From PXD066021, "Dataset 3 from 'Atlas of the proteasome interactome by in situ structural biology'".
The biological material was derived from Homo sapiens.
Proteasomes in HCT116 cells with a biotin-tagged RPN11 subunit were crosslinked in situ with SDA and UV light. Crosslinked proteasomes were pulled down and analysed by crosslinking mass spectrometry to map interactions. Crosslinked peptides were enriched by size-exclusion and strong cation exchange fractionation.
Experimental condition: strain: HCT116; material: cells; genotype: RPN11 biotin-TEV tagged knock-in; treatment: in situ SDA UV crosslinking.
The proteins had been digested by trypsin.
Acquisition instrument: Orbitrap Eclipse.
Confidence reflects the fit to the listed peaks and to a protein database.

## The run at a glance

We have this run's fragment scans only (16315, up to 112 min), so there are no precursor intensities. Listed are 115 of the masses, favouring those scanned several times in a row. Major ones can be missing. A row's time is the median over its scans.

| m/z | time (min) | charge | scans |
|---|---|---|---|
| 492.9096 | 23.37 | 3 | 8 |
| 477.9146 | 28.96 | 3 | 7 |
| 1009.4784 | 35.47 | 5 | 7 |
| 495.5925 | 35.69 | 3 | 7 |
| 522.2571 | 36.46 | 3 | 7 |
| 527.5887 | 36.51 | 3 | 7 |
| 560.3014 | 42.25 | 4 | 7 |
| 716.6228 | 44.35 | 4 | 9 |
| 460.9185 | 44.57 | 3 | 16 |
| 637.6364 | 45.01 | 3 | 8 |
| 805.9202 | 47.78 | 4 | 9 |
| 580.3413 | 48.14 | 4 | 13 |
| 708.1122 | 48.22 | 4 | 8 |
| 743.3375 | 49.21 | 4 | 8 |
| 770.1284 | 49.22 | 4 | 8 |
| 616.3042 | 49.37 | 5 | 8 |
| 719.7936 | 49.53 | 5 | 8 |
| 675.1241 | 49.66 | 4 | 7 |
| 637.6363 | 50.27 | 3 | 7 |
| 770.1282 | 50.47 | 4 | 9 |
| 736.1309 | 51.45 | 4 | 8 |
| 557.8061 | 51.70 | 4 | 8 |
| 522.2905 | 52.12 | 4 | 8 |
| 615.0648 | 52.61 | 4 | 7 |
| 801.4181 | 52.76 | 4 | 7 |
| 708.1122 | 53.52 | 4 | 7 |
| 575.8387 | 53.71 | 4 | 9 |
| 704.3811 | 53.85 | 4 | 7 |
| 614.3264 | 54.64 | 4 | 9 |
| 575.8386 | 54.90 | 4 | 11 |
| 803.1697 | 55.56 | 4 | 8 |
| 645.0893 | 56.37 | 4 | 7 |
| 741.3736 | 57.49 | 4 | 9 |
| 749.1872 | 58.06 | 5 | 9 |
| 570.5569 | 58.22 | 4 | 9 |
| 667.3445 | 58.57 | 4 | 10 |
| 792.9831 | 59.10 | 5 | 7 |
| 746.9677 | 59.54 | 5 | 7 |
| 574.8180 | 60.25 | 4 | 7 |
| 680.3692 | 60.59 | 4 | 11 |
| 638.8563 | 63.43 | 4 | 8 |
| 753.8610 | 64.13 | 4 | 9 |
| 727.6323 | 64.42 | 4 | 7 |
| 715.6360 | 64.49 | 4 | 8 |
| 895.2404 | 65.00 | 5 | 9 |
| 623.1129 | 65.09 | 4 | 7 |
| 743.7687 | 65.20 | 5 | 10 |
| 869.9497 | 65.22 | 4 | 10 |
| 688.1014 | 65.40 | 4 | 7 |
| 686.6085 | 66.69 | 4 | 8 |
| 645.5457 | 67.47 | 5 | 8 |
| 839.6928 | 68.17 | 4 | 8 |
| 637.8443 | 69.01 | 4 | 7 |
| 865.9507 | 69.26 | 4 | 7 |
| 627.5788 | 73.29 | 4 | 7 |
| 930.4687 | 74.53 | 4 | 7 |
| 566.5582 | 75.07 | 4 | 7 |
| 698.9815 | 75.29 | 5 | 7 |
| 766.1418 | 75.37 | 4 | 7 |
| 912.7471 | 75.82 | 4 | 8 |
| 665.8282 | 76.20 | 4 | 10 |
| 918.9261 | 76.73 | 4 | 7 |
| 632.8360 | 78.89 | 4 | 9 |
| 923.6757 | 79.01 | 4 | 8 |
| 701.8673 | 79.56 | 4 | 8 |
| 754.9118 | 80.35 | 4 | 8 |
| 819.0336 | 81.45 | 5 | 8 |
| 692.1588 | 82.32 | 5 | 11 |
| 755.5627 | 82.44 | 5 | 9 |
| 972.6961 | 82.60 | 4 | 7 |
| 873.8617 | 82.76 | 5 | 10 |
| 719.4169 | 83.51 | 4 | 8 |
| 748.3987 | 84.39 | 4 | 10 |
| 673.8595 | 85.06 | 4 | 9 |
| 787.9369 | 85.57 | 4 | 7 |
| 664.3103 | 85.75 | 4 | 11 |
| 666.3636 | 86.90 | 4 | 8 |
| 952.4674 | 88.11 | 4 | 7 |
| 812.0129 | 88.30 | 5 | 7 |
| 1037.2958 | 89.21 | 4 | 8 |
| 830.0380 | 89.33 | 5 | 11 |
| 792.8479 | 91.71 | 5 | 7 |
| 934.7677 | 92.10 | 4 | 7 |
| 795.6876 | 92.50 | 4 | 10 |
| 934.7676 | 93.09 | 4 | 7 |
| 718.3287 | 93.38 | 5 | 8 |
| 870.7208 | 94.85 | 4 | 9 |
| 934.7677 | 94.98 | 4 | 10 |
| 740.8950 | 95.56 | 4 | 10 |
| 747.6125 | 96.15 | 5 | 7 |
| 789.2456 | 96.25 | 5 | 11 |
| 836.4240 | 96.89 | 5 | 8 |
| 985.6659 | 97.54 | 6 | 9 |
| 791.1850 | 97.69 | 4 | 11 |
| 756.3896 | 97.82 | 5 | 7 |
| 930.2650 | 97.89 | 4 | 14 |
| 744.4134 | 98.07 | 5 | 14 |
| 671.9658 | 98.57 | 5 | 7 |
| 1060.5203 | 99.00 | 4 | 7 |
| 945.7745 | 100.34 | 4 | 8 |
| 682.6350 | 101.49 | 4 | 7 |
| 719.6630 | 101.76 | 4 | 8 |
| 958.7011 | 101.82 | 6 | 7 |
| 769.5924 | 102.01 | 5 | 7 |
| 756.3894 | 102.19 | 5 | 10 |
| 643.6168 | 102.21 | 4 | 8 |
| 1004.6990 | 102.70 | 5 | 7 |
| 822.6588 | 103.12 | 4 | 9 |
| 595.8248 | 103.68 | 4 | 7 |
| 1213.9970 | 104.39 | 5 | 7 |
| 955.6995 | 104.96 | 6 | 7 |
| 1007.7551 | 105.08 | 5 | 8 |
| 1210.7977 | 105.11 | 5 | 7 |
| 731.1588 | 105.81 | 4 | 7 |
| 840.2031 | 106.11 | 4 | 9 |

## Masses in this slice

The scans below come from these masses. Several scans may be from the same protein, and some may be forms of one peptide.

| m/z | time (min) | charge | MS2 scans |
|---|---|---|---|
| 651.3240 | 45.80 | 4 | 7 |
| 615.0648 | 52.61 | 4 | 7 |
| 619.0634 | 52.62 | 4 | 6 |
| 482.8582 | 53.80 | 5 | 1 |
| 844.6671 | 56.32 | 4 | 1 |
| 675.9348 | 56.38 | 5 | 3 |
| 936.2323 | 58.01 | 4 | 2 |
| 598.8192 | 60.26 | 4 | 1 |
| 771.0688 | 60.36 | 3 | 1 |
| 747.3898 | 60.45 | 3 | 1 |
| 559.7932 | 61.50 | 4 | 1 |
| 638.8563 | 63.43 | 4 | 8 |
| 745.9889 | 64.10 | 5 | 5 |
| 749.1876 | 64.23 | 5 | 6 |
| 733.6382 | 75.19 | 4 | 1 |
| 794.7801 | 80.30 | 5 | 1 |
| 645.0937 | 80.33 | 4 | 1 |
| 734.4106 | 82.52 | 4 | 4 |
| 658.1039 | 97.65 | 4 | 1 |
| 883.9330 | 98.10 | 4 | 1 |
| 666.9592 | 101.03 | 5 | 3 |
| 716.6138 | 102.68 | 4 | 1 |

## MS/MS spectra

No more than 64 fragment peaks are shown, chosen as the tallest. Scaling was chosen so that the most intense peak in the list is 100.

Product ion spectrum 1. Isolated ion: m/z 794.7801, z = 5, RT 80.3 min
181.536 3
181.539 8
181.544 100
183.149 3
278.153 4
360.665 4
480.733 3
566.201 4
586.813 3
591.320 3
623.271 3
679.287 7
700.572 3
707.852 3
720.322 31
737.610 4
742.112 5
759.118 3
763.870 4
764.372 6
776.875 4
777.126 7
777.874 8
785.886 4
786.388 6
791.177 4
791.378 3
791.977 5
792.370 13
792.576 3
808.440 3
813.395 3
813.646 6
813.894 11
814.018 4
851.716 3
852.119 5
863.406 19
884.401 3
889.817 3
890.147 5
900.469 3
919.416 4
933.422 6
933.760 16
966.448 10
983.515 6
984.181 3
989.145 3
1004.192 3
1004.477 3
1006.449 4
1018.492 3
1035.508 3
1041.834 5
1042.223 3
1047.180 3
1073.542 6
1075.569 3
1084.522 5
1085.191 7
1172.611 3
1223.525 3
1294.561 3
Peak assignments:
720.322 → y6
863.406 → b8
933.760 → y24 3+ isotope
792.370 → b7
966.448 → y25 3+
679.287 → b6
764.372 → a7
933.422 → y24 3+
1073.542 → b10
791.177 → precursor-H2O 5+
360.665 → y6 2+
566.201 → b5
278.153 → y2
1006.449 → y9
919.416 → y8
1172.611 → b11
791.378 → precursor-NH3 5+
884.401 → y23 3+
623.271 → y5
480.733 → b9 2+
586.813 → b11 2+
Candidates: {"(-17.03)-QGMHELLAPIVFVLHC(+57.02)DHQAFLHASESAQPSEEMK": "90%"}
From: TBC1 domain family member 5 (TBC1D5, Q92609)

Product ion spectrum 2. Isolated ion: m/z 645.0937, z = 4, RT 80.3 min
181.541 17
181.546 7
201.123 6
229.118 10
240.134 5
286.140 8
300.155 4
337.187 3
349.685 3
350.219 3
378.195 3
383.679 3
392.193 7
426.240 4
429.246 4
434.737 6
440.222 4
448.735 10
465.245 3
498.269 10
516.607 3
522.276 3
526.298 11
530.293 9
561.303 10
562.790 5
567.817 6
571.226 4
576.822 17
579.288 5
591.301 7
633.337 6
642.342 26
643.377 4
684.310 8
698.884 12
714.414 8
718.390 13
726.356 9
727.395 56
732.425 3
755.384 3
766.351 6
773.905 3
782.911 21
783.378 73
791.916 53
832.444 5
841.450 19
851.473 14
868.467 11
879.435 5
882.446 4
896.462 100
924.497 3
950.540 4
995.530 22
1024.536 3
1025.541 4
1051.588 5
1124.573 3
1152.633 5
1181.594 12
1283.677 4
Peak assignments:
896.462 → b8
783.378 → b7
727.395 → y14 2+
791.916 → y15 2+
642.342 → y12 2+
995.530 → b9
782.911 → y15-H2O 2+
841.450 → y16 2+
576.822 → y11 2+
851.473 → y8
718.390 → y14-H2O 2+
698.884 → y13 2+
1181.594 → b11
868.467 → a8
526.298 → y10 2+
229.118 → internal VE
448.735 → b8 2+
561.303 → y16 3+
498.269 → b9 2+
530.293 → y5
726.356 → b6
286.140 → internal VEG
714.414 → y7
392.193 → b7 2+
591.301 → b11 2+
633.337 → y12-H2O 2+
567.817 → y11-H2O 2+
766.351 → b7-NH3
201.123 → internal TV
1152.633 → y11
879.435 → b8-NH3
1051.588 → y10
832.444 → y16-H2O 2+
579.288 → b5
562.790 → b10 2+
429.246 → y4
300.155 → internal EGL
440.222 → b8-NH3 2+
643.377 → y6
426.240 → y8 2+
950.540 → y9
1283.677 → y12
383.679 → b7-NH3 2+
1024.536 → b19 2+
1124.573 → b10
350.219 → b3
755.384 → a7
465.245 → b4
Candidates: {"VIHDNFGIVEGLMTTVHAITAT(-18.01)QK": "65%", "VIHDNFGIVEGLMTTVHAIT(-18.01)ATQK": "15%", "anything else": "20%"}
From: Glyceraldehyde-3-phosphate dehydrogenase (GAPDH, P04406), if the peptide is right

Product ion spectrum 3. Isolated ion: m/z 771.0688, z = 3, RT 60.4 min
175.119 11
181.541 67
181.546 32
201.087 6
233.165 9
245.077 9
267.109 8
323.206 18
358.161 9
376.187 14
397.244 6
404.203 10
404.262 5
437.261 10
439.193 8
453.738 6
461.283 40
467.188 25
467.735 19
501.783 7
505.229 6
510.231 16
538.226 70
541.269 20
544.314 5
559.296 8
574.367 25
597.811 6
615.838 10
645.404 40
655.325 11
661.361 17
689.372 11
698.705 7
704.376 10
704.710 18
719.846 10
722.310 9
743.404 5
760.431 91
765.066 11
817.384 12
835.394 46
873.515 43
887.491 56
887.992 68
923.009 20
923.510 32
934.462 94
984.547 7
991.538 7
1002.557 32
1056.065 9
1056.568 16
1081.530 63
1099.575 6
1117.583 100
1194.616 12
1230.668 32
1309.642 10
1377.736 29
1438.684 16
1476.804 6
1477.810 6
Peak assignments:
1117.583 → y10
934.462 → b9
760.431 → y7
538.226 → b5
887.992 → y16 2+ isotope
1081.530 → b10
887.491 → y16 2+
835.394 → b8
873.515 → y8
461.283 → y4
645.404 → y6
1002.557 → y9
1230.668 → y11
923.510 → y17 2+ isotope
1377.736 → y12
467.188 → b4
574.367 → y5
541.269 → b10 2+
923.009 → y17 2+
467.735 → b9 2+
704.710 → y19 3+ isotope
323.206 → y6 2+
661.361 → y18 3+
1438.684 → b13
1056.568 → y19 2+ isotope
510.231 → a5
376.187 → internal FID
817.384 → b8-H2O
1194.616 → b11
689.372 → y12 2+
765.066 → precursor-H2O 3+
655.325 → b12 2+
175.119 → y1
704.376 → y19 3+
1309.642 → b12
719.846 → b13 2+
437.261 → y8 2+
615.838 → y11 2+
1056.065 → y19 2+
358.161 → internal IDE
722.310 → b7
245.077 → internal DE
267.109 → internal EH
439.193 → a4
559.296 → y10 2+
991.538 → y18 2+
984.547 → y9-H2O
501.783 → y9 2+
1099.575 → y10-H2O
597.811 → b11 2+
1477.810 → y13 isotope
397.244 → internal PSIV
505.229 → internal FIDE
1476.804 → y13
201.087 → b2
743.404 → y7-NH3
404.262 → y3
544.314 → internal PSIVF
Candidates: {"AEEHAPSIVFIDEIDAIGTKR": "99%"}
From: 26S proteasome regulatory subunit 4 (PSMC1, P62191)

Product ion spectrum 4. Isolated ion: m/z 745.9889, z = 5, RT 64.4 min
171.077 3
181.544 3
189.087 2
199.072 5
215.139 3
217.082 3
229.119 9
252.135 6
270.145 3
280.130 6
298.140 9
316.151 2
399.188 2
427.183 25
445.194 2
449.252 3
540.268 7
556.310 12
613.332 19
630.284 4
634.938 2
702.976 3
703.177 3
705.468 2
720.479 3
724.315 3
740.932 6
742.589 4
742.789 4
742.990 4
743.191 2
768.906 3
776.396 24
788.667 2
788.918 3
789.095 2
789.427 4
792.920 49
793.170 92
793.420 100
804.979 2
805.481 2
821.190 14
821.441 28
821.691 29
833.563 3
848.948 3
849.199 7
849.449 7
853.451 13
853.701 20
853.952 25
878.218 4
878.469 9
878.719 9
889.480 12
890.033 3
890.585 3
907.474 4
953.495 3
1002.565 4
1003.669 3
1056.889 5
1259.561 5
Peak assignments:
427.183 → b4-H2O
776.396 → y8
613.332 → y7
889.480 → y9
556.310 → y6
298.140 → b3-H2O
540.268 → b5-H2O
740.932 → y15 2+
252.135 → internal GPP
1056.889 → y29 3+
199.072 → b2-H2O
907.474 → y25 3+
742.789 → precursor-NH3 5+ isotope
742.990 → precursor-NH3 5+ 2nd isotope
1002.565 → y10
742.589 → precursor-NH3 5+
270.145 → y6-NH3 2+
217.082 → b2
890.033 → y18 2+
449.252 → internal PLTH
805.481 → y16 2+ isotope
743.191 → precursor-NH3 5+ 3rd isotope
189.087 → a2
804.979 → y16 2+
445.194 → b4
316.151 → b3
Candidates: {"ESVELPLTHPEYYEEMGIKPPKGVILYGPPGTGK": "90%"}
From: 26S proteasome regulatory subunit 4 (PSMC1, P62191)

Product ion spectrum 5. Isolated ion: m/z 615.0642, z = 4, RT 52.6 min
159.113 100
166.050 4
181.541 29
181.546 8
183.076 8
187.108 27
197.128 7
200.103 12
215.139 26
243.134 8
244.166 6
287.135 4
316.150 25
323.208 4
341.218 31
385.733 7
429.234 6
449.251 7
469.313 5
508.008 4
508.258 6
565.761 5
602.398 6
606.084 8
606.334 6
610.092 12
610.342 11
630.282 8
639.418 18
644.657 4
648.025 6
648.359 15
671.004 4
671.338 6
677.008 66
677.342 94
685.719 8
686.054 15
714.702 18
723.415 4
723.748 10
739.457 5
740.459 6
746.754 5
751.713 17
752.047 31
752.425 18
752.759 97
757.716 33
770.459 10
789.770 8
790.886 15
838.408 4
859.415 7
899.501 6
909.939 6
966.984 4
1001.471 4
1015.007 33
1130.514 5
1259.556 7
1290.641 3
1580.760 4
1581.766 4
Peak assignments:
159.113 → a2
677.342 → y17 3+ isotope
677.008 → y17 3+
1015.007 → y17 2+
757.716 → y19 3+
341.218 → y3
187.108 → b2
215.139 → internal LT
316.150 → b3
714.702 → y18 3+
639.418 → y6
790.886 → y13 2+
770.459 → y7
243.134 → internal EL
449.251 → internal PLTH
859.415 → y14 2+
197.128 → internal LT-H2O
385.733 → y7 2+
909.939 → y15 2+
899.501 → y8
244.166 → y2
429.234 → b4
469.313 → y4
1581.766 → y13 isotope
644.657 → y16 3+
1580.760 → y13
323.208 → y3-H2O
Candidates: {"SVELPLTHPEYYEEMGIKPPK": "99%"}
From: 26S proteasome regulatory subunit 4 (PSMC1, P62191)

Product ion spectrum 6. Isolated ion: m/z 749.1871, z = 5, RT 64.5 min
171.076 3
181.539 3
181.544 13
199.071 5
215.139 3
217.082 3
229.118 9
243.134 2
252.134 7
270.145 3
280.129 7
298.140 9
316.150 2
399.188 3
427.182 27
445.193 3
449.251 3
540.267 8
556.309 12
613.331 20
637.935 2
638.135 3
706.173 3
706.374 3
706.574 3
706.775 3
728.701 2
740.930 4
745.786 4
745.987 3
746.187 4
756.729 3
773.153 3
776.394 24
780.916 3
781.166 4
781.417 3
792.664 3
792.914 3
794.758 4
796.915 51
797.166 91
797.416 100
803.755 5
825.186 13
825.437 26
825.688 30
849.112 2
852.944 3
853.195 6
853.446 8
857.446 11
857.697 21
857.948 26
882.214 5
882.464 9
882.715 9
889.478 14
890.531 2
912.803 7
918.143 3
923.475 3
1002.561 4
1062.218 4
Relative to scan 4, the neutral mass is about 15.99 Da heavier. Recurring here: that scan's b3, b4, y6, y7, y8, y9, y10 and y15 2+. Shifted by that mass, divided by the ion's charge: scan 4's y25 3+ to 912.803, y29 3+ to 1062.218.
Peak assignments:
427.182 → b4-H2O
776.394 → y8
613.331 → y7
889.478 → y9
556.309 → y6
298.140 → b3-H2O
540.267 → b5-H2O
912.803 → y25 3+
252.134 → internal GPP
199.071 → b2-H2O
746.187 → precursor-NH3 5+ 2nd isotope
740.930 → y15 2+
745.786 → precursor-NH3 5+
1062.218 → y29 3+
1002.561 → y10
449.251 → internal PLTH
217.082 → b2
270.145 → y6-NH3 2+
445.193 → b4
745.987 → precursor-NH3 5+ isotope
316.150 → b3
Candidates: {"ESVELPLTHPEYYEEM(+15.99)GIKPPKGVILYGPPGTGK": "90%"}
From: 26S proteasome regulatory subunit 4 (PSMC1, P62191)

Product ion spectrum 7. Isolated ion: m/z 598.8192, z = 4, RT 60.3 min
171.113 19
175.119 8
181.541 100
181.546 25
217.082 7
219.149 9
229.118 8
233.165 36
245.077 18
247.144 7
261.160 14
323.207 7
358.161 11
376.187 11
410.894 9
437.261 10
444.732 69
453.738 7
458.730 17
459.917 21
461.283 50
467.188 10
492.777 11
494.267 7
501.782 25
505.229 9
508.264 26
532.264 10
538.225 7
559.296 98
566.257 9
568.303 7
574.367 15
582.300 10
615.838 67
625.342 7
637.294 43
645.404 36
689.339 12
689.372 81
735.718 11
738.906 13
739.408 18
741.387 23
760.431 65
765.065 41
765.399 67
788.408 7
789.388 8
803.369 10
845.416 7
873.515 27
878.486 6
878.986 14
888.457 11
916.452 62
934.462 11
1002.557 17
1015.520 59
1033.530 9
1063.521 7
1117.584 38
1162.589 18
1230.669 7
Relative to scan 3, this peptide measures about 81.06 Da heavier. Shared peaks include scan 3's y8 2+, y9, y9 2+, y10, y10 2+, y11, y11 2+ and y12 2+. Shifted by that mass, divided by the ion's charge: scan 3's b7 to 803.369 (b8 here), b8 to 916.452 (b9 here), b9 to 1015.520 (b10 here), b9 2+ to 508.264 (b10 2+ here), b10 to 1162.589 (b11 here).
Peak assignments:
559.296 → y10 2+
689.372 → y12 2+
765.399 → y21 3+ isotope
615.838 → y11 2+
760.431 → y7
916.452 → b9
1015.520 → b10
461.283 → y4
637.294 → b6
765.065 → y21 3+
1117.584 → y10
645.404 → y6
233.165 → internal FI-CO
873.515 → y8
508.264 → b10 2+
501.782 → y9 2+
741.387 → y20 3+
459.917 → y12 3+
171.113 → b2
245.077 → internal DE
1162.589 → b11
739.408 → y13 2+ isotope
1002.557 → y9
458.730 → b9 2+
574.367 → y5
261.160 → internal FI
738.906 → y13 2+
492.777 → y9-H2O 2+
376.187 → internal FID
358.161 → internal IDE
888.457 → a9
803.369 → b8
467.188 → internal AEEH
437.261 → y8 2+
410.894 → y11 3+
566.257 → b5
505.229 → internal FIDE
219.149 → internal VF-CO
175.119 → y1
229.118 → internal ID
1230.669 → y11
323.207 → y6 2+
247.144 → internal VF
217.082 → internal DE-CO
878.486 → y16 2+
Candidates: {"VAEEHAPS(-18.01)IVFIDEIDAIGTKR": "85%", "anything else": "15%"}
From: 26S proteasome regulatory subunit 4 (PSMC1, P62191)

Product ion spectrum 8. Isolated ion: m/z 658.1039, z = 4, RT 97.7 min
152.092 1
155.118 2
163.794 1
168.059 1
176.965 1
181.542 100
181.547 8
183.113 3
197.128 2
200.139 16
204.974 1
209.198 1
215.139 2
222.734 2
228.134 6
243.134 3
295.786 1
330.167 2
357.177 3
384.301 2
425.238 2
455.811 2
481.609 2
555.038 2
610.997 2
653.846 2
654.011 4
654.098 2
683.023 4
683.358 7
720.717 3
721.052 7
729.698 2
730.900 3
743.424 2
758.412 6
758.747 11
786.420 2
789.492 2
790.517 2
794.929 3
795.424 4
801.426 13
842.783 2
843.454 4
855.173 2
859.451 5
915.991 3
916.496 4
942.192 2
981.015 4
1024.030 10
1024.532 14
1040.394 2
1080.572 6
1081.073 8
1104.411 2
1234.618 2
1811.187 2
Peak assignments:
200.139 → a2
1024.532 → y17 2+ isotope
801.426 → y20 3+
758.747 → y19 3+ isotope
1024.030 → y17 2+
1081.073 → y18 2+ isotope
721.052 → y18 3+ isotope
683.358 → y17 3+ isotope
228.134 → b2
1080.572 → y18 2+
758.412 → y19 3+
859.451 → y14 2+
795.424 → y13 2+ isotope
916.496 → y15 2+ isotope
683.023 → y17 3+
654.011 → y16 3+
720.717 → y18 3+
357.177 → b3
730.900 → y12 2+
794.929 → y13 2+
915.991 → y15 2+
653.846 → precursor-NH3 4+
1234.618 → y10
654.098 → precursor-NH3 4+ isotope
786.420 → y13-NH3 2+
330.167 → internal LSE
610.997 → y15 3+
Candidates: {"NLELLSEIEQLIKDTEELRSEK": "90%"}
From: Serine/threonine-protein kinase MRCK alpha (CDC42BPA, Q5VT25)

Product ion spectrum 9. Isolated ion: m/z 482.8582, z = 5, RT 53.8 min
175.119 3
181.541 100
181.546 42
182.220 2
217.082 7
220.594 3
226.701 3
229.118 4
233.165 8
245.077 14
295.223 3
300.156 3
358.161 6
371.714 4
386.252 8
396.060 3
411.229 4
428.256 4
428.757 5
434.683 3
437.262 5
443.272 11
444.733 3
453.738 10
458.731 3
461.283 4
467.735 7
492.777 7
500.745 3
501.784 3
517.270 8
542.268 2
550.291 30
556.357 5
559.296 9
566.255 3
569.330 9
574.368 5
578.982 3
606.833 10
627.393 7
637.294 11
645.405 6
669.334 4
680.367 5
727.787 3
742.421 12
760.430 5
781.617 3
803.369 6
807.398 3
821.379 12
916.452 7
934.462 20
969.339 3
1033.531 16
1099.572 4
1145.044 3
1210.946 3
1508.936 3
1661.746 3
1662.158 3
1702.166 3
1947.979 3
Against scan 7, this peptide measures about 18.01 Da heavier. Shared peaks include scan 7's y1, y4, y5, y6, y7, y8 2+, y9 2+ and y10 2+. Moved by the same mass, divided by the ion's charge: scan 7's b8 to 821.379, b9 to 934.462, b9 2+ to 467.735, b10 to 1033.531, b10 2+ to 517.270.
Peak assignments:
550.291 → y10-H2O 2+
934.462 → b9
1033.531 → b10
245.077 → internal DE
821.379 → b8
742.421 → y7-H2O
443.272 → y4-H2O
637.294 → b6
606.833 → y11-H2O 2+
559.296 → y10 2+
386.252 → y3-H2O
517.270 → b10 2+
217.082 → internal DE-CO
627.393 → y6-H2O
467.735 → b9 2+
916.452 → b9-H2O
492.777 → y9-H2O 2+
803.369 → b8-H2O
358.161 → internal IDE
645.405 → y6
556.357 → y5-H2O
437.262 → y8 2+
680.367 → y12-H2O 2+
574.368 → y5
760.430 → y7
371.714 → y7-H2O 2+
229.118 → internal ID
461.283 → y4
428.256 → y8-H2O 2+
1099.572 → y10-H2O
458.731 → b9-H2O 2+
501.784 → y9 2+
300.156 → b3
566.255 → b5
175.119 → y1
Candidates: {"VAEEHAPSIVFIDEIDAIGTKR": "99%"}
From: 26S proteasome regulatory subunit 4 (PSMC1, P62191)

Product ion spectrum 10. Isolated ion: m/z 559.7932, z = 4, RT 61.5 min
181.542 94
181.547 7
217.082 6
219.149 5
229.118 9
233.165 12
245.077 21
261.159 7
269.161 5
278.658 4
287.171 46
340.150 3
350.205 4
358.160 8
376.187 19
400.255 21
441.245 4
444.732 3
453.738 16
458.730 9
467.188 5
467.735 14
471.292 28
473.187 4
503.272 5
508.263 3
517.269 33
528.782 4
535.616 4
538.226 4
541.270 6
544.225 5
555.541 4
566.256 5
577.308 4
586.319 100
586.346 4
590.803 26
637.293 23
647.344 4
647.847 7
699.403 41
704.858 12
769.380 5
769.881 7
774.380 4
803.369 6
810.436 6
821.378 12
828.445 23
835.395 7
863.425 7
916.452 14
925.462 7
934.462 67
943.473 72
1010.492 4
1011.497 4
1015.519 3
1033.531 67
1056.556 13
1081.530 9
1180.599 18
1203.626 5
Against scan 9, the neutral mass is about 174.11 Da lighter. The peaks in common include scan 9's b5, b6, b8, b9, b9 2+, b10 and b10 2+. Moved by the same mass, divided by the ion's charge: that scan's y4 to 287.171 (y3 here), y5 to 400.255 (y4 here), y6 to 471.292 (y5 here), y7 to 586.319 (y6 here), y8 2+ to 350.205 (y7 2+ here).
Peak assignments:
586.319 → y6
943.473 → y9
1033.531 → b10
934.462 → b9
287.171 → y3
699.403 → y7
517.269 → b10 2+
471.292 → y5
590.803 → b11 2+
637.293 → b6
828.445 → y8
400.255 → y4
245.077 → internal DE
376.187 → internal FID
1180.599 → b11
467.735 → b9 2+
916.452 → b9-H2O
1056.556 → y10
233.165 → internal FI-CO
704.858 → b13 2+
821.378 → b8
458.730 → b9-H2O 2+
229.118 → internal ID
358.160 → internal IDE
925.462 → y9-H2O
769.881 → b14 2+ isotope
261.159 → internal FI
803.369 → b8-H2O
217.082 → internal DE-CO
810.436 → y8-H2O
467.188 → internal AEEH
566.256 → b5
769.380 → b14 2+
1203.626 → y11
269.161 → y3-H2O
647.344 → b12 2+
528.782 → y10 2+
473.187 → internal DEID
555.541 → precursor-NH3 4+
350.205 → y7 2+
508.263 → b10-H2O 2+
340.150 → internal IDE-H2O
1015.519 → b10-H2O
Candidates: {"VAEEHAPSIVFIDEIDAIGT(-18.01)K": "85%", "anything else": "15%"}
From: 26S proteasome regulatory subunit 4 (PSMC1, P62191)

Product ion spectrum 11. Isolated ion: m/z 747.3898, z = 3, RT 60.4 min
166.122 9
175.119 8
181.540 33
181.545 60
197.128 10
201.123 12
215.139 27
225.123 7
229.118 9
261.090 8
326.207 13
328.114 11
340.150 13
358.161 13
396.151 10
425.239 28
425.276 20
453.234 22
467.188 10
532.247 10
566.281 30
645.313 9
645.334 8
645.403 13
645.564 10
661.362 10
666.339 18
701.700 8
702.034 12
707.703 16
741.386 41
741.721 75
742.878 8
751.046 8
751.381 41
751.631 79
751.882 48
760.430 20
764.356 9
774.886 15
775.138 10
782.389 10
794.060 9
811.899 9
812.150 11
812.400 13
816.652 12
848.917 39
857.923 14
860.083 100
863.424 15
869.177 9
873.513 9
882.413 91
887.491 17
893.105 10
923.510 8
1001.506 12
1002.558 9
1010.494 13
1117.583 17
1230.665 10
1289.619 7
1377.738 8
Against scan 3, the neutral mass is about 71.04 Da lighter. Recurring here: that scan's y7, y8, y9, y10, y11, y12, y16 2+ and y18 3+. Moved by the same mass: that scan's b4 to 396.151 (b3 here), b5 to 467.188 (b4 here), b8 to 764.356 (b7 here), b9 to 863.424 (b8 here), b10 to 1010.494 (b9 here).
Peak assignments:
741.721 → precursor-NH3 3+
741.386 → precursor-H2O 3+
760.430 → y7
887.491 → y16 2+
1117.583 → y10
863.424 → b8
340.150 → internal IDE-H2O
358.161 → internal IDE
645.403 → y6
1010.494 → b9
467.188 → b4
396.151 → b3
661.362 → y18 3+
1230.665 → y11
1002.558 → y9
873.513 → y8
764.356 → b7
1377.738 → y12
175.119 → y1
Candidates: {"EEHAPSIVFIDEIDAIGTKR": "99%"}
From: 26S proteasome regulatory subunit 4 (PSMC1, P62191)

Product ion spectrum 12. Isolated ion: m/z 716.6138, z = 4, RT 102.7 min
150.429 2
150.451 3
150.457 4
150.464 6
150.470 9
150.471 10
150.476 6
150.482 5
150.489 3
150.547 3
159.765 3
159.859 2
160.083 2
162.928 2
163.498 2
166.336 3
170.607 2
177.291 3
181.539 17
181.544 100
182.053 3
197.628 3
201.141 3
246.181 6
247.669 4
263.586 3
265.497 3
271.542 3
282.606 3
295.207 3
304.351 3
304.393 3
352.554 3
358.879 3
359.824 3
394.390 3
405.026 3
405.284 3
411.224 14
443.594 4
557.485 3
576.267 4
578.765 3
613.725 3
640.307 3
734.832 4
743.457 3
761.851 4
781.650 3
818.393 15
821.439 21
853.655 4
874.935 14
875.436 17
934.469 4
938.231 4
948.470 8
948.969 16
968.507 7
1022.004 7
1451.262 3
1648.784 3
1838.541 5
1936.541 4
Peak assignments:
821.439 → y7
875.436 → b14 2+ isotope
948.969 → b15 2+ isotope
818.393 → b13 2+
411.224 → y7 2+
874.935 → b14 2+
948.470 → b15 2+
968.507 → y8
1022.004 → b16 2+
246.181 → y2
576.267 → internal PSIYD
Candidates: {"LPEEEHEFFHILNLFFPSIYDVK": "60%", "anything else": "40%"}
From: CCR4-NOT transcription complex subunit 8 (CNOT8, Q9UFF9), if the peptide is right

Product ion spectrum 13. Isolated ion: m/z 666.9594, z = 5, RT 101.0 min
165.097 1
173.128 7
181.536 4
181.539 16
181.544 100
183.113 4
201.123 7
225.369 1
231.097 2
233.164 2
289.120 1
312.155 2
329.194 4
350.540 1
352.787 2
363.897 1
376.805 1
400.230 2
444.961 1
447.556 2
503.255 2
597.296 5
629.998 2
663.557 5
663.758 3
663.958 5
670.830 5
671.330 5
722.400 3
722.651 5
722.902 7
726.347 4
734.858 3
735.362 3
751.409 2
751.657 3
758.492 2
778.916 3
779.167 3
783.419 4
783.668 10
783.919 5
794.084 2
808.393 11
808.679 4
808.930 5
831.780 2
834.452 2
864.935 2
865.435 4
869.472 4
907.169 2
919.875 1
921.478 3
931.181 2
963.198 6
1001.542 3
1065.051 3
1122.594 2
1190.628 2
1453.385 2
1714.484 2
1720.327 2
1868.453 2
Peak assignments:
808.393 → y14 2+
201.123 → b2
173.128 → a2
663.958 → precursor-NH3 5+ 2nd isotope
671.330 → y12 2+ isotope
670.830 → y12 2+
597.296 → y11 2+
663.557 → precursor-NH3 5+
726.347 → y13-NH3 2+
183.113 → b2-H2O
329.194 → y3
865.435 → y15 2+ isotope
735.362 → y13 2+ isotope
1065.051 → y19 2+
734.858 → y13 2+
663.758 → precursor-NH3 5+ isotope
921.478 → y16 2+
864.935 → y15 2+
447.556 → y12 3+
400.230 → y4
503.255 → y9 2+
312.155 → b3-H2O
Candidates: {"VTEDPALILHLTSVLLFQFSTHSMLHAPGR": "90%"}
From: E3 UFM1-protein ligase 1 (UFL1, O94874)

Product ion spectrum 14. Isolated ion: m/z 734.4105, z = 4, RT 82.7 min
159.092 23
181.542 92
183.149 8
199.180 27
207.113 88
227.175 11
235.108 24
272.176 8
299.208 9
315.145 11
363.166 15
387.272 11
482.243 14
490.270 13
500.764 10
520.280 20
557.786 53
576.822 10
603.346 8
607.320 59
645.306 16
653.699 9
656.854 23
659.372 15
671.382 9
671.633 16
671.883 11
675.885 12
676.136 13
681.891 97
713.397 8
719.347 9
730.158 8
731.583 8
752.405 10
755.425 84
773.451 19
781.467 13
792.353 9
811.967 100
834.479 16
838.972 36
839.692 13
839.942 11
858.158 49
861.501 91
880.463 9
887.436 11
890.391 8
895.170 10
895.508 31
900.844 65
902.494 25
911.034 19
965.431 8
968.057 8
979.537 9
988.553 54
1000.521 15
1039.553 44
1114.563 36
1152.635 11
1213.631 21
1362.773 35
Peak assignments:
811.967 → y14 2+
681.891 → y12 2+
861.501 → y15 2+
207.113 → a2
755.425 → y13 2+
900.844 → y24 3+
607.320 → b11 2+
557.786 → b10 2+
858.158 → y23 3+
1039.553 → y9
1114.563 → b10
1362.773 → y12
199.180 → internal LL-CO
902.494 → y8
235.108 → b2
656.854 → b12 2+
1213.631 → b11
520.280 → y9 2+
911.034 → y16 2+
773.451 → y7
834.479 → y22 3+
1000.521 → b9
363.166 → b3
676.136 → y24 4+ isotope
675.885 → y24 4+
227.175 → internal LL
387.272 → y3
887.436 → b8
1152.635 → y10
500.764 → b9 2+
576.822 → y10 2+
719.347 → b6
968.057 → y17 2+
713.397 → b13 2+
603.346 → y5
730.158 → precursor-NH3 4+
Candidates: {"SFQAERPALNVVIFPLLHEGLTDVIR": "99%"}
From: F-box/LRR-repeat protein 18 (FBXL18, Q96ME1)

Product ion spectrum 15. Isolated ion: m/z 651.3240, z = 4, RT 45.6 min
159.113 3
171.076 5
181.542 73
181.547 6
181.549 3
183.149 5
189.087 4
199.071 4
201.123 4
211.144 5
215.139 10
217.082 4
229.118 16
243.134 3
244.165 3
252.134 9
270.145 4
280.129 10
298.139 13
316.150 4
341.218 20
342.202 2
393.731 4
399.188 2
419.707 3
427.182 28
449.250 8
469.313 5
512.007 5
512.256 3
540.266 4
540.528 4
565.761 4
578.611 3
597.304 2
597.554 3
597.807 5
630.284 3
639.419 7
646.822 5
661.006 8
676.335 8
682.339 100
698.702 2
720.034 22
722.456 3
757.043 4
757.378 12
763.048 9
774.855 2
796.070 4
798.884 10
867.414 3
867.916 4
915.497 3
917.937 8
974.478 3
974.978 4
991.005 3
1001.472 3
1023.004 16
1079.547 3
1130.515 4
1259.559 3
Compared with scan 6, the neutral mass is about 1139.63 Da lighter. The peaks in common include scan 6's b2 and b3. Moved by the same mass, divided by the ion's charge: that scan's y29 3+ to 682.339 (y17 3+ here).
Peak assignments:
682.339 → y17 3+
427.182 → b4-H2O
720.034 → y18 3+
341.218 → y3
229.118 → internal VE
1023.004 → y17 2+
298.139 → b3-H2O
798.884 → y13 2+
215.139 → internal LT
763.048 → y19 3+
917.937 → y15 2+
449.250 → y8-H2O 2+
639.419 → y6
597.807 → y20 4+ 2nd isotope
646.822 → precursor-H2O 4+
211.144 → internal LP
183.149 → internal LP-CO
469.313 → y4
867.916 → y14 2+ isotope
974.978 → y16 2+ isotope
189.087 → a2
393.731 → y7 2+
796.070 → y20 3+
199.071 → b2-H2O
540.266 → b5-H2O
217.082 → b2
201.123 → internal VE-CO
316.150 → b3
991.005 → y17-CH4SO 2+
867.414 → y14 2+
915.497 → y8
578.611 → y14 3+
243.134 → internal EL
722.456 → y7-CH4SO
597.554 → y20 4+ isotope
244.165 → y2
974.478 → y16 2+
1079.547 → y18 2+
597.304 → y20 4+
342.202 → internal VEL
Candidates: {"ESVELPLTHPEYYEEM(+15.99)GIKPPK": "99%"}
From: 26S proteasome regulatory subunit 4 (PSMC1, P62191)

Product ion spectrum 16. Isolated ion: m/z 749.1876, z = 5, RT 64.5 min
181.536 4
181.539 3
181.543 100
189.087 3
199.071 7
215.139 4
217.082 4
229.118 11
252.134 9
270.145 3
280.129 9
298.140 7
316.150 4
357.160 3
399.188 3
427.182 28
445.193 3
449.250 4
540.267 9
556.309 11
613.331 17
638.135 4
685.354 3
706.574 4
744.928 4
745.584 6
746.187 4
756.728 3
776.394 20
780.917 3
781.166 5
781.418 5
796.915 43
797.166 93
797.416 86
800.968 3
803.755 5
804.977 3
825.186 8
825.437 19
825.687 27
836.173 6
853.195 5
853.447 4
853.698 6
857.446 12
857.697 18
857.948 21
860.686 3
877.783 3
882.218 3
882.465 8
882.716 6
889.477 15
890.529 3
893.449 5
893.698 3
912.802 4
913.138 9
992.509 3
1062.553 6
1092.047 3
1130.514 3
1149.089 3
The same precursor as scan 6 and at about the same time. Shared peaks include that scan's b2, b3, b4, y6, y7, y8, y9 and y25 3+.
Peak assignments:
427.182 → b4-H2O
776.394 → y8
613.331 → y7
889.477 → y9
556.309 → y6
540.267 → b5-H2O
913.138 → y25 3+ isotope
298.140 → b3-H2O
199.071 → b2-H2O
745.584 → precursor-H2O 5+
316.150 → b3
217.082 → b2
912.802 → y25 3+
270.145 → y6-NH3 2+
445.193 → b4
804.977 → y16 2+
189.087 → a2
Candidates: {"ESVELPLTHPEYYEEM(+15.99)GIKPPKGVILYGPPGTGK": "90%"}
From: 26S proteasome regulatory subunit 4 (PSMC1, P62191)

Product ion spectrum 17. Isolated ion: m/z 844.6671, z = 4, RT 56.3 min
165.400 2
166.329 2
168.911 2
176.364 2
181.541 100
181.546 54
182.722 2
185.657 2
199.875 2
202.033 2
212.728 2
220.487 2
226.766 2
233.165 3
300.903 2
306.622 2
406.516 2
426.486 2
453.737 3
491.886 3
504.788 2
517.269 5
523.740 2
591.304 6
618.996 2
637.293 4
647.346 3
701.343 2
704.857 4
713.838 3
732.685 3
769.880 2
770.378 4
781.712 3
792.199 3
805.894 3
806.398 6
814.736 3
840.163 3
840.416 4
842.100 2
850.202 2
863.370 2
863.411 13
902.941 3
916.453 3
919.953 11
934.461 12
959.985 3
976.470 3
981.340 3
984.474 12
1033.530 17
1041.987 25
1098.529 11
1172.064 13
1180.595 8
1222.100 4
Compared with scan 9, this peptide measures about 965.38 Da heavier. The peaks in common include scan 9's b6, b9, b10 and b10 2+. Moved by the same mass, divided by the ion's charge: scan 9's y8 2+ to 919.953 (y17 2+ here), y9 2+ to 984.474 (y18 2+ here), y10 2+ to 1041.987 (y19 2+ here).
Peak assignments:
1041.987 → y19 2+
1033.530 → b10
1172.064 → y21 2+
863.411 → y16 2+
984.474 → y18 2+
934.461 → b9
1098.529 → y20 2+
919.953 → y17 2+
1180.595 → b11
517.269 → b10 2+
637.293 → b6
704.857 → b13 2+
840.416 → precursor-NH3 4+
770.378 → y14 2+
647.346 → b12 2+
814.736 → y22 3+
713.838 → y13 2+
732.685 → y20 3+
805.894 → y15 2+
781.712 → y21 3+
916.453 → b9-H2O
840.163 → precursor-H2O 4+
769.880 → y28 4+
Candidates: {"VAEEHAPSIVFIDEIDAIGTKRYDSNSGGER": "90%"}
From: 26S proteasome regulatory subunit 4 (PSMC1, P62191)

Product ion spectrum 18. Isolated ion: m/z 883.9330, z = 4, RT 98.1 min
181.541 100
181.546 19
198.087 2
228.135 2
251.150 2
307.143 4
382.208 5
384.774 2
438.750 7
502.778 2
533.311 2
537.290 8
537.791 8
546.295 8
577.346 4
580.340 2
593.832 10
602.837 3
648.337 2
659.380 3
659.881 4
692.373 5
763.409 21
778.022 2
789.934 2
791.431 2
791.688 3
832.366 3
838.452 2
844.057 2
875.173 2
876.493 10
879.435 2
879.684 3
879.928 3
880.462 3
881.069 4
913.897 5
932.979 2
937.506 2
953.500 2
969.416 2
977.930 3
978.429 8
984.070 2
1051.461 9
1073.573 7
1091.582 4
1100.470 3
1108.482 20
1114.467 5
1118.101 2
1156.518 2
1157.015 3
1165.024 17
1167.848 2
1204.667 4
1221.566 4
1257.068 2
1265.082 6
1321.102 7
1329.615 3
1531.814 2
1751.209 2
Peak assignments:
763.409 → b7
1108.482 → y17 2+
1165.024 → y18 2+
876.493 → b8
593.832 → b11-H2O 2+
1051.461 → y16 2+
537.791 → b10-H2O 2+ isotope
546.295 → b10 2+
537.290 → b10-H2O 2+
1073.573 → b10-H2O
438.750 → b8 2+
1265.082 → y20 2+
382.208 → b7 2+
913.897 → y14 2+
692.373 → b6
1204.667 → b11
1221.566 → y19 2+
1091.582 → b10
577.346 → b5
307.143 → y2
659.881 → b12 2+ isotope
832.366 → y13 2+
879.684 → precursor-H2O 4+ isotope
977.930 → y15 2+
1157.015 → y18-NH3 2+ isotope
602.837 → b11 2+
659.380 → b12 2+
879.928 → precursor-H2O 4+ 2nd isotope
228.135 → internal LN
533.311 → y4
969.416 → y15-NH3 2+
648.337 → y5
789.934 → b14 2+
251.150 → b2
502.778 → b9 2+
879.435 → precursor-H2O 4+
1156.518 → y18-NH3 2+
Candidates: {"HLNLVDALQSLINFQYQEEHAEEYDLLC(+57.02)K": "99%"}
From: Probable E3 ubiquitin-protein ligase HECTD4 (HECTD4, Q9Y4D8)

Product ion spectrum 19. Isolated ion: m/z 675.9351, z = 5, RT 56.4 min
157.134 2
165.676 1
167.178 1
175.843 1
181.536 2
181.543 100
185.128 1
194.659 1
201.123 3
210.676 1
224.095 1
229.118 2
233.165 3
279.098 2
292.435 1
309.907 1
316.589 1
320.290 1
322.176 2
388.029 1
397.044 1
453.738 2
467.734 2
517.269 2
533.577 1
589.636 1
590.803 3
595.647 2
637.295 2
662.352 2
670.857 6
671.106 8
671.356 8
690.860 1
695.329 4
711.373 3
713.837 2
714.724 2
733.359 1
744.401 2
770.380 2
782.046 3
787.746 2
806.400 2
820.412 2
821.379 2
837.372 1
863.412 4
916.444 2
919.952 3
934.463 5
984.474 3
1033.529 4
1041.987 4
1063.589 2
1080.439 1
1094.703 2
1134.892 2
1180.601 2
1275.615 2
The same neutral mass as scan 17, in a different charge state and at about the same time. Recurring here: that scan's b10 2+, b11, y13 2+, y14 2+, y16 2+, y17 2+, y18 2+ and y19 2+.
Peak assignments:
934.463 → b9
863.412 → y16 2+
1033.529 → b10
1041.987 → y19 2+
919.952 → y17 2+
590.803 → b11 2+
984.474 → y18 2+
637.295 → b6
821.379 → b8
517.269 → b10 2+
1180.601 → b11
467.734 → b9 2+
713.837 → y13 2+
916.444 → b9-H2O
770.380 → y14 2+
Candidates: {"VAEEHAPSIVFIDEIDAIGTKRYDSNSGGER": "90%"}
From: 26S proteasome regulatory subunit 4 (PSMC1, P62191)

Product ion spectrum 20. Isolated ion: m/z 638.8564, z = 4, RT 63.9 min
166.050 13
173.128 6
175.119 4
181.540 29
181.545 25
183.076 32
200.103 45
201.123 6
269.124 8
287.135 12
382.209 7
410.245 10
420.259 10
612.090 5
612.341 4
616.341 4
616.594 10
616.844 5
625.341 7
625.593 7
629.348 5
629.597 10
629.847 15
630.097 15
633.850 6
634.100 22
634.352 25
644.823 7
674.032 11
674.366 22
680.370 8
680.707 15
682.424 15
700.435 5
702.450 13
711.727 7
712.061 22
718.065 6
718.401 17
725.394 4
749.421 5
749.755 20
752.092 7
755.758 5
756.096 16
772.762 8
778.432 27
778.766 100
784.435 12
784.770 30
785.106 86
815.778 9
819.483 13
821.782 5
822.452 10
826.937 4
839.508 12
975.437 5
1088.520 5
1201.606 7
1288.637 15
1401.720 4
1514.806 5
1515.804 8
Peak assignments: none made
Candidates: not identified

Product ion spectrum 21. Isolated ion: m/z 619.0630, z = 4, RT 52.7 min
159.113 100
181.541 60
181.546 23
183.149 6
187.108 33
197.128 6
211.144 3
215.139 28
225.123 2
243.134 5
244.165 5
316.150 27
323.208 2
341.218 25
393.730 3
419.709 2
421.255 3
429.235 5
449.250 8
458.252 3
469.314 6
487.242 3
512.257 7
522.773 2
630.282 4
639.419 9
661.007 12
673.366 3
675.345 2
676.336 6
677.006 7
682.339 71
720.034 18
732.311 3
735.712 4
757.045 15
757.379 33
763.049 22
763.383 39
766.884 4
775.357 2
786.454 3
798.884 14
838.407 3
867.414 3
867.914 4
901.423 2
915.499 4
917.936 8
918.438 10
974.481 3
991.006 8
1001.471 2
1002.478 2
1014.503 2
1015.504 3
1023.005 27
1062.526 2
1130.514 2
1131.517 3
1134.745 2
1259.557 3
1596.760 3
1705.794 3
Against scan 5, the neutral mass is about 16.00 Da heavier. Shared peaks include scan 5's b2, b3, b4, y2, y3, y4 and y6. Moved by the same mass, divided by the ion's charge: that scan's y7 to 786.454, y7 2+ to 393.730, y8 to 915.499, y13 to 1596.760, y13 2+ to 798.884.
Peak assignments:
159.113 → a2
682.339 → y17 3+
763.383 → y19 3+ isotope
187.108 → b2
215.139 → internal LT
1023.005 → y17 2+
316.150 → b3
341.218 → y3
763.049 → y19 3+
720.034 → y18 3+
798.884 → y13 2+
918.438 → y15 2+ isotope
639.419 → y6
991.006 → y17-CH4SO 2+
917.936 → y15 2+
449.250 → y8-H2O 2+
197.128 → internal LT-H2O
183.149 → internal LP-CO
469.314 → y4
244.165 → y2
243.134 → internal EL
429.235 → b4
867.914 → y14 2+ isotope
915.499 → y8
766.884 → y13-CH4SO 2+
211.144 → internal LP
786.454 → y7
458.252 → y8 2+
1596.760 → y13
867.414 → y14 2+
974.481 → y16 2+
393.730 → y7 2+
522.773 → y9 2+
323.208 → y3-H2O
225.123 → internal EL-H2O
675.345 → internal PLTHPE
Candidates: {"SVELPLTHPEYYEEM(+15.99)GIKPPK": "99%"}
From: 26S proteasome regulatory subunit 4 (PSMC1, P62191)

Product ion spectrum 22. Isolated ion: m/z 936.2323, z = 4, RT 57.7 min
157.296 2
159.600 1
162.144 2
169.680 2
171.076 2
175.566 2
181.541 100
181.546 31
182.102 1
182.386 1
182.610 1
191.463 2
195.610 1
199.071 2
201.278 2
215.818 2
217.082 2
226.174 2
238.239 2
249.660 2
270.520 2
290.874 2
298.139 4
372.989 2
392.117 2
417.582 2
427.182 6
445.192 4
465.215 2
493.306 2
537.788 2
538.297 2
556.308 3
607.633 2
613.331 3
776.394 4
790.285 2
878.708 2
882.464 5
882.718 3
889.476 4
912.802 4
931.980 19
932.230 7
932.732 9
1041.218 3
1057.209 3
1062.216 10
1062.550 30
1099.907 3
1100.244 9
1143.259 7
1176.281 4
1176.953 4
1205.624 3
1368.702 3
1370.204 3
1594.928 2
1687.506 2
Same neutral mass as scan 6, at another charge, but 7 min earlier. Recurring here: scan 6's b2, b4, y6, y7, y8, y9, y25 3+ and y29 3+.
Peak assignments:
1062.550 → y29 3+ isotope
931.980 → precursor-NH3 4+
1062.216 → y29 3+
1100.244 → y30 3+ isotope
932.230 → precursor-NH3 4+ isotope
427.182 → b4-H2O
776.394 → y8
912.802 → y25 3+
889.476 → y9
445.192 → b4
298.139 → b3-H2O
613.331 → y7
1368.702 → y25 2+
556.308 → y6
1099.907 → y30 3+
199.071 → b2-H2O
538.297 → y6-H2O
217.082 → b2
Candidates: {"ESVELPLTHPEYYEEM(+15.99)GIKPPKGVILYGPPGTGK": "60%", "anything else": "40%"}
From: 26S proteasome regulatory subunit 4 (PSMC1, P62191), if the peptide is right

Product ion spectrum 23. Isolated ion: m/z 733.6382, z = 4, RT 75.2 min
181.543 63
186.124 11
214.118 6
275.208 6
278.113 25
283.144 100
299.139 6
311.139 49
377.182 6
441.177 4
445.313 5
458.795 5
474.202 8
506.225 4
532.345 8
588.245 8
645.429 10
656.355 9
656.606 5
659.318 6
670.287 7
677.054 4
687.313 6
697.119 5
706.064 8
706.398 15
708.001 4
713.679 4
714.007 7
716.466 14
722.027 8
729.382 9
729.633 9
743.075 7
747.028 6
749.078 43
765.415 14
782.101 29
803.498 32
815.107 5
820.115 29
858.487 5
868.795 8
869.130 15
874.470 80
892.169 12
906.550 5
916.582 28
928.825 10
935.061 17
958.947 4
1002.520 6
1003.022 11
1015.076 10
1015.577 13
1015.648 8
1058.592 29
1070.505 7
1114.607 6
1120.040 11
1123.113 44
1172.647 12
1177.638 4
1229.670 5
Peak assignments:
283.144 → a2
874.470 → y24 3+
311.139 → b2
1123.113 → y21 2+
749.078 → y21 3+
803.498 → y8
820.115 → y23 3+
1058.592 → y20 2+
782.101 → y22 3+
916.582 → y9
278.113 → internal YN
935.061 → y18 2+
706.398 → y20 3+ isotope
716.466 → y7
1015.577 → y19 2+ isotope
1172.647 → y22 2+
186.124 → internal NV-CO
645.429 → y6
1015.076 → y19 2+
928.825 → y25 3+
729.382 → precursor-NH3 4+
729.633 → precursor-NH3 4+ isotope
588.245 → b4
706.064 → y20 3+
1015.648 → y10
532.345 → y5
474.202 → b3
670.287 → b5-NH3
659.318 → a5
687.313 → b5
275.208 → y2
214.118 → internal NV
1114.607 → y21-NH3 2+
377.182 → internal YNV
1229.670 → y23 2+
458.795 → y9 2+
906.550 → y17 2+
445.313 → y4
958.947 → b16 2+
441.177 → internal YYN
506.225 → internal YNVE
677.054 → y19 3+
Candidates: {"FYYNVESC(+57.02)GSLRPETIVLSALSGLKK": "99%"}
From: DNA-directed RNA polymerase II subunit RPB3 (POLR2C, P19387)

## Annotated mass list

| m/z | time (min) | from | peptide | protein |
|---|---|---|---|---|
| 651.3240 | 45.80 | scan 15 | ESVELPLTHPEYYEEM(+15.99)GIKPPK | PSMC1 |
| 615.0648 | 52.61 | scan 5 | SVELPLTHPEYYEEMGIKPPK | PSMC1 |
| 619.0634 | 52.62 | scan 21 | SVELPLTHPEYYEEM(+15.99)GIKPPK | PSMC1 |
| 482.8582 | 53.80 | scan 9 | VAEEHAPSIVFIDEIDAIGTKR | PSMC1 |
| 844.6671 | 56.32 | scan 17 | VAEEHAPSIVFIDEIDAIGTKRYDSNSGGER | PSMC1 |
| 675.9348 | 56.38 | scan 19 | VAEEHAPSIVFIDEIDAIGTKRYDSNSGGER | PSMC1 |
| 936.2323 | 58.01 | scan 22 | ESVELPLTHPEYYEEM(+15.99)GIKPPKGVILYGPPGTGK (uncertain) | PSMC1, if the peptide is right |
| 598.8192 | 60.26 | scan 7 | VAEEHAPS(-18.01)IVFIDEIDAIGTKR | PSMC1 |
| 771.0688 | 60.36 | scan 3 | AEEHAPSIVFIDEIDAIGTKR | PSMC1 |
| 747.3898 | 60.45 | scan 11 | EEHAPSIVFIDEIDAIGTKR | PSMC1 |
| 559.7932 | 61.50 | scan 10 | VAEEHAPSIVFIDEIDAIGT(-18.01)K | PSMC1 |
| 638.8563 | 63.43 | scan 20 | not assigned | - |
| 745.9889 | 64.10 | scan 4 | ESVELPLTHPEYYEEMGIKPPKGVILYGPPGTGK | PSMC1 |
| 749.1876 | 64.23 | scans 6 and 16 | ESVELPLTHPEYYEEM(+15.99)GIKPPKGVILYGPPGTGK | PSMC1 |
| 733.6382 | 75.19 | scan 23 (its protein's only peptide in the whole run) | FYYNVESC(+57.02)GSLRPETIVLSALSGLKK | POLR2C (rests on one peptide) |
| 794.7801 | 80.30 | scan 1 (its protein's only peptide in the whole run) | (-17.03)-QGMHELLAPIVFVLHC(+57.02)DHQAFLHASESAQPSEEMK | TBC1D5 (rests on one peptide) |
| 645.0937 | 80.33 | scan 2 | VIHDNFGIVEGLMTTVHAITAT(-18.01)QK (uncertain) | GAPDH, if the peptide is right |
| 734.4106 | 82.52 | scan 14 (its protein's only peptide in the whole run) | SFQAERPALNVVIFPLLHEGLTDVIR | FBXL18 (rests on one peptide) |
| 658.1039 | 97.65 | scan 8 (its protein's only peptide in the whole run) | NLELLSEIEQLIKDTEELRSEK | CDC42BPA (rests on one peptide) |
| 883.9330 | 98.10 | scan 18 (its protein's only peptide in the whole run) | HLNLVDALQSLINFQYQEEHAEEYDLLC(+57.02)K | HECTD4 (rests on one peptide) |
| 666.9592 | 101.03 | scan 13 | VTEDPALILHLTSVLLFQFSTHSMLHAPGR | UFL1 |
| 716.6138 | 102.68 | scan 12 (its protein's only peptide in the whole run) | LPEEEHEFFHILNLFFPSIYDVK (uncertain) | CNOT8, if the peptide is right (rests on one peptide) |

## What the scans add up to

- Scans 3, 4, 5, 6, 7, 9, 10, 11, 15, 16, 17, 19 and 21: 8 peptides of 26S proteasome regulatory subunit 4 (PSMC1, P62191). These scans cover residues 199-232 and 273-303 of its 440 residues. Scan 22 may belong here too.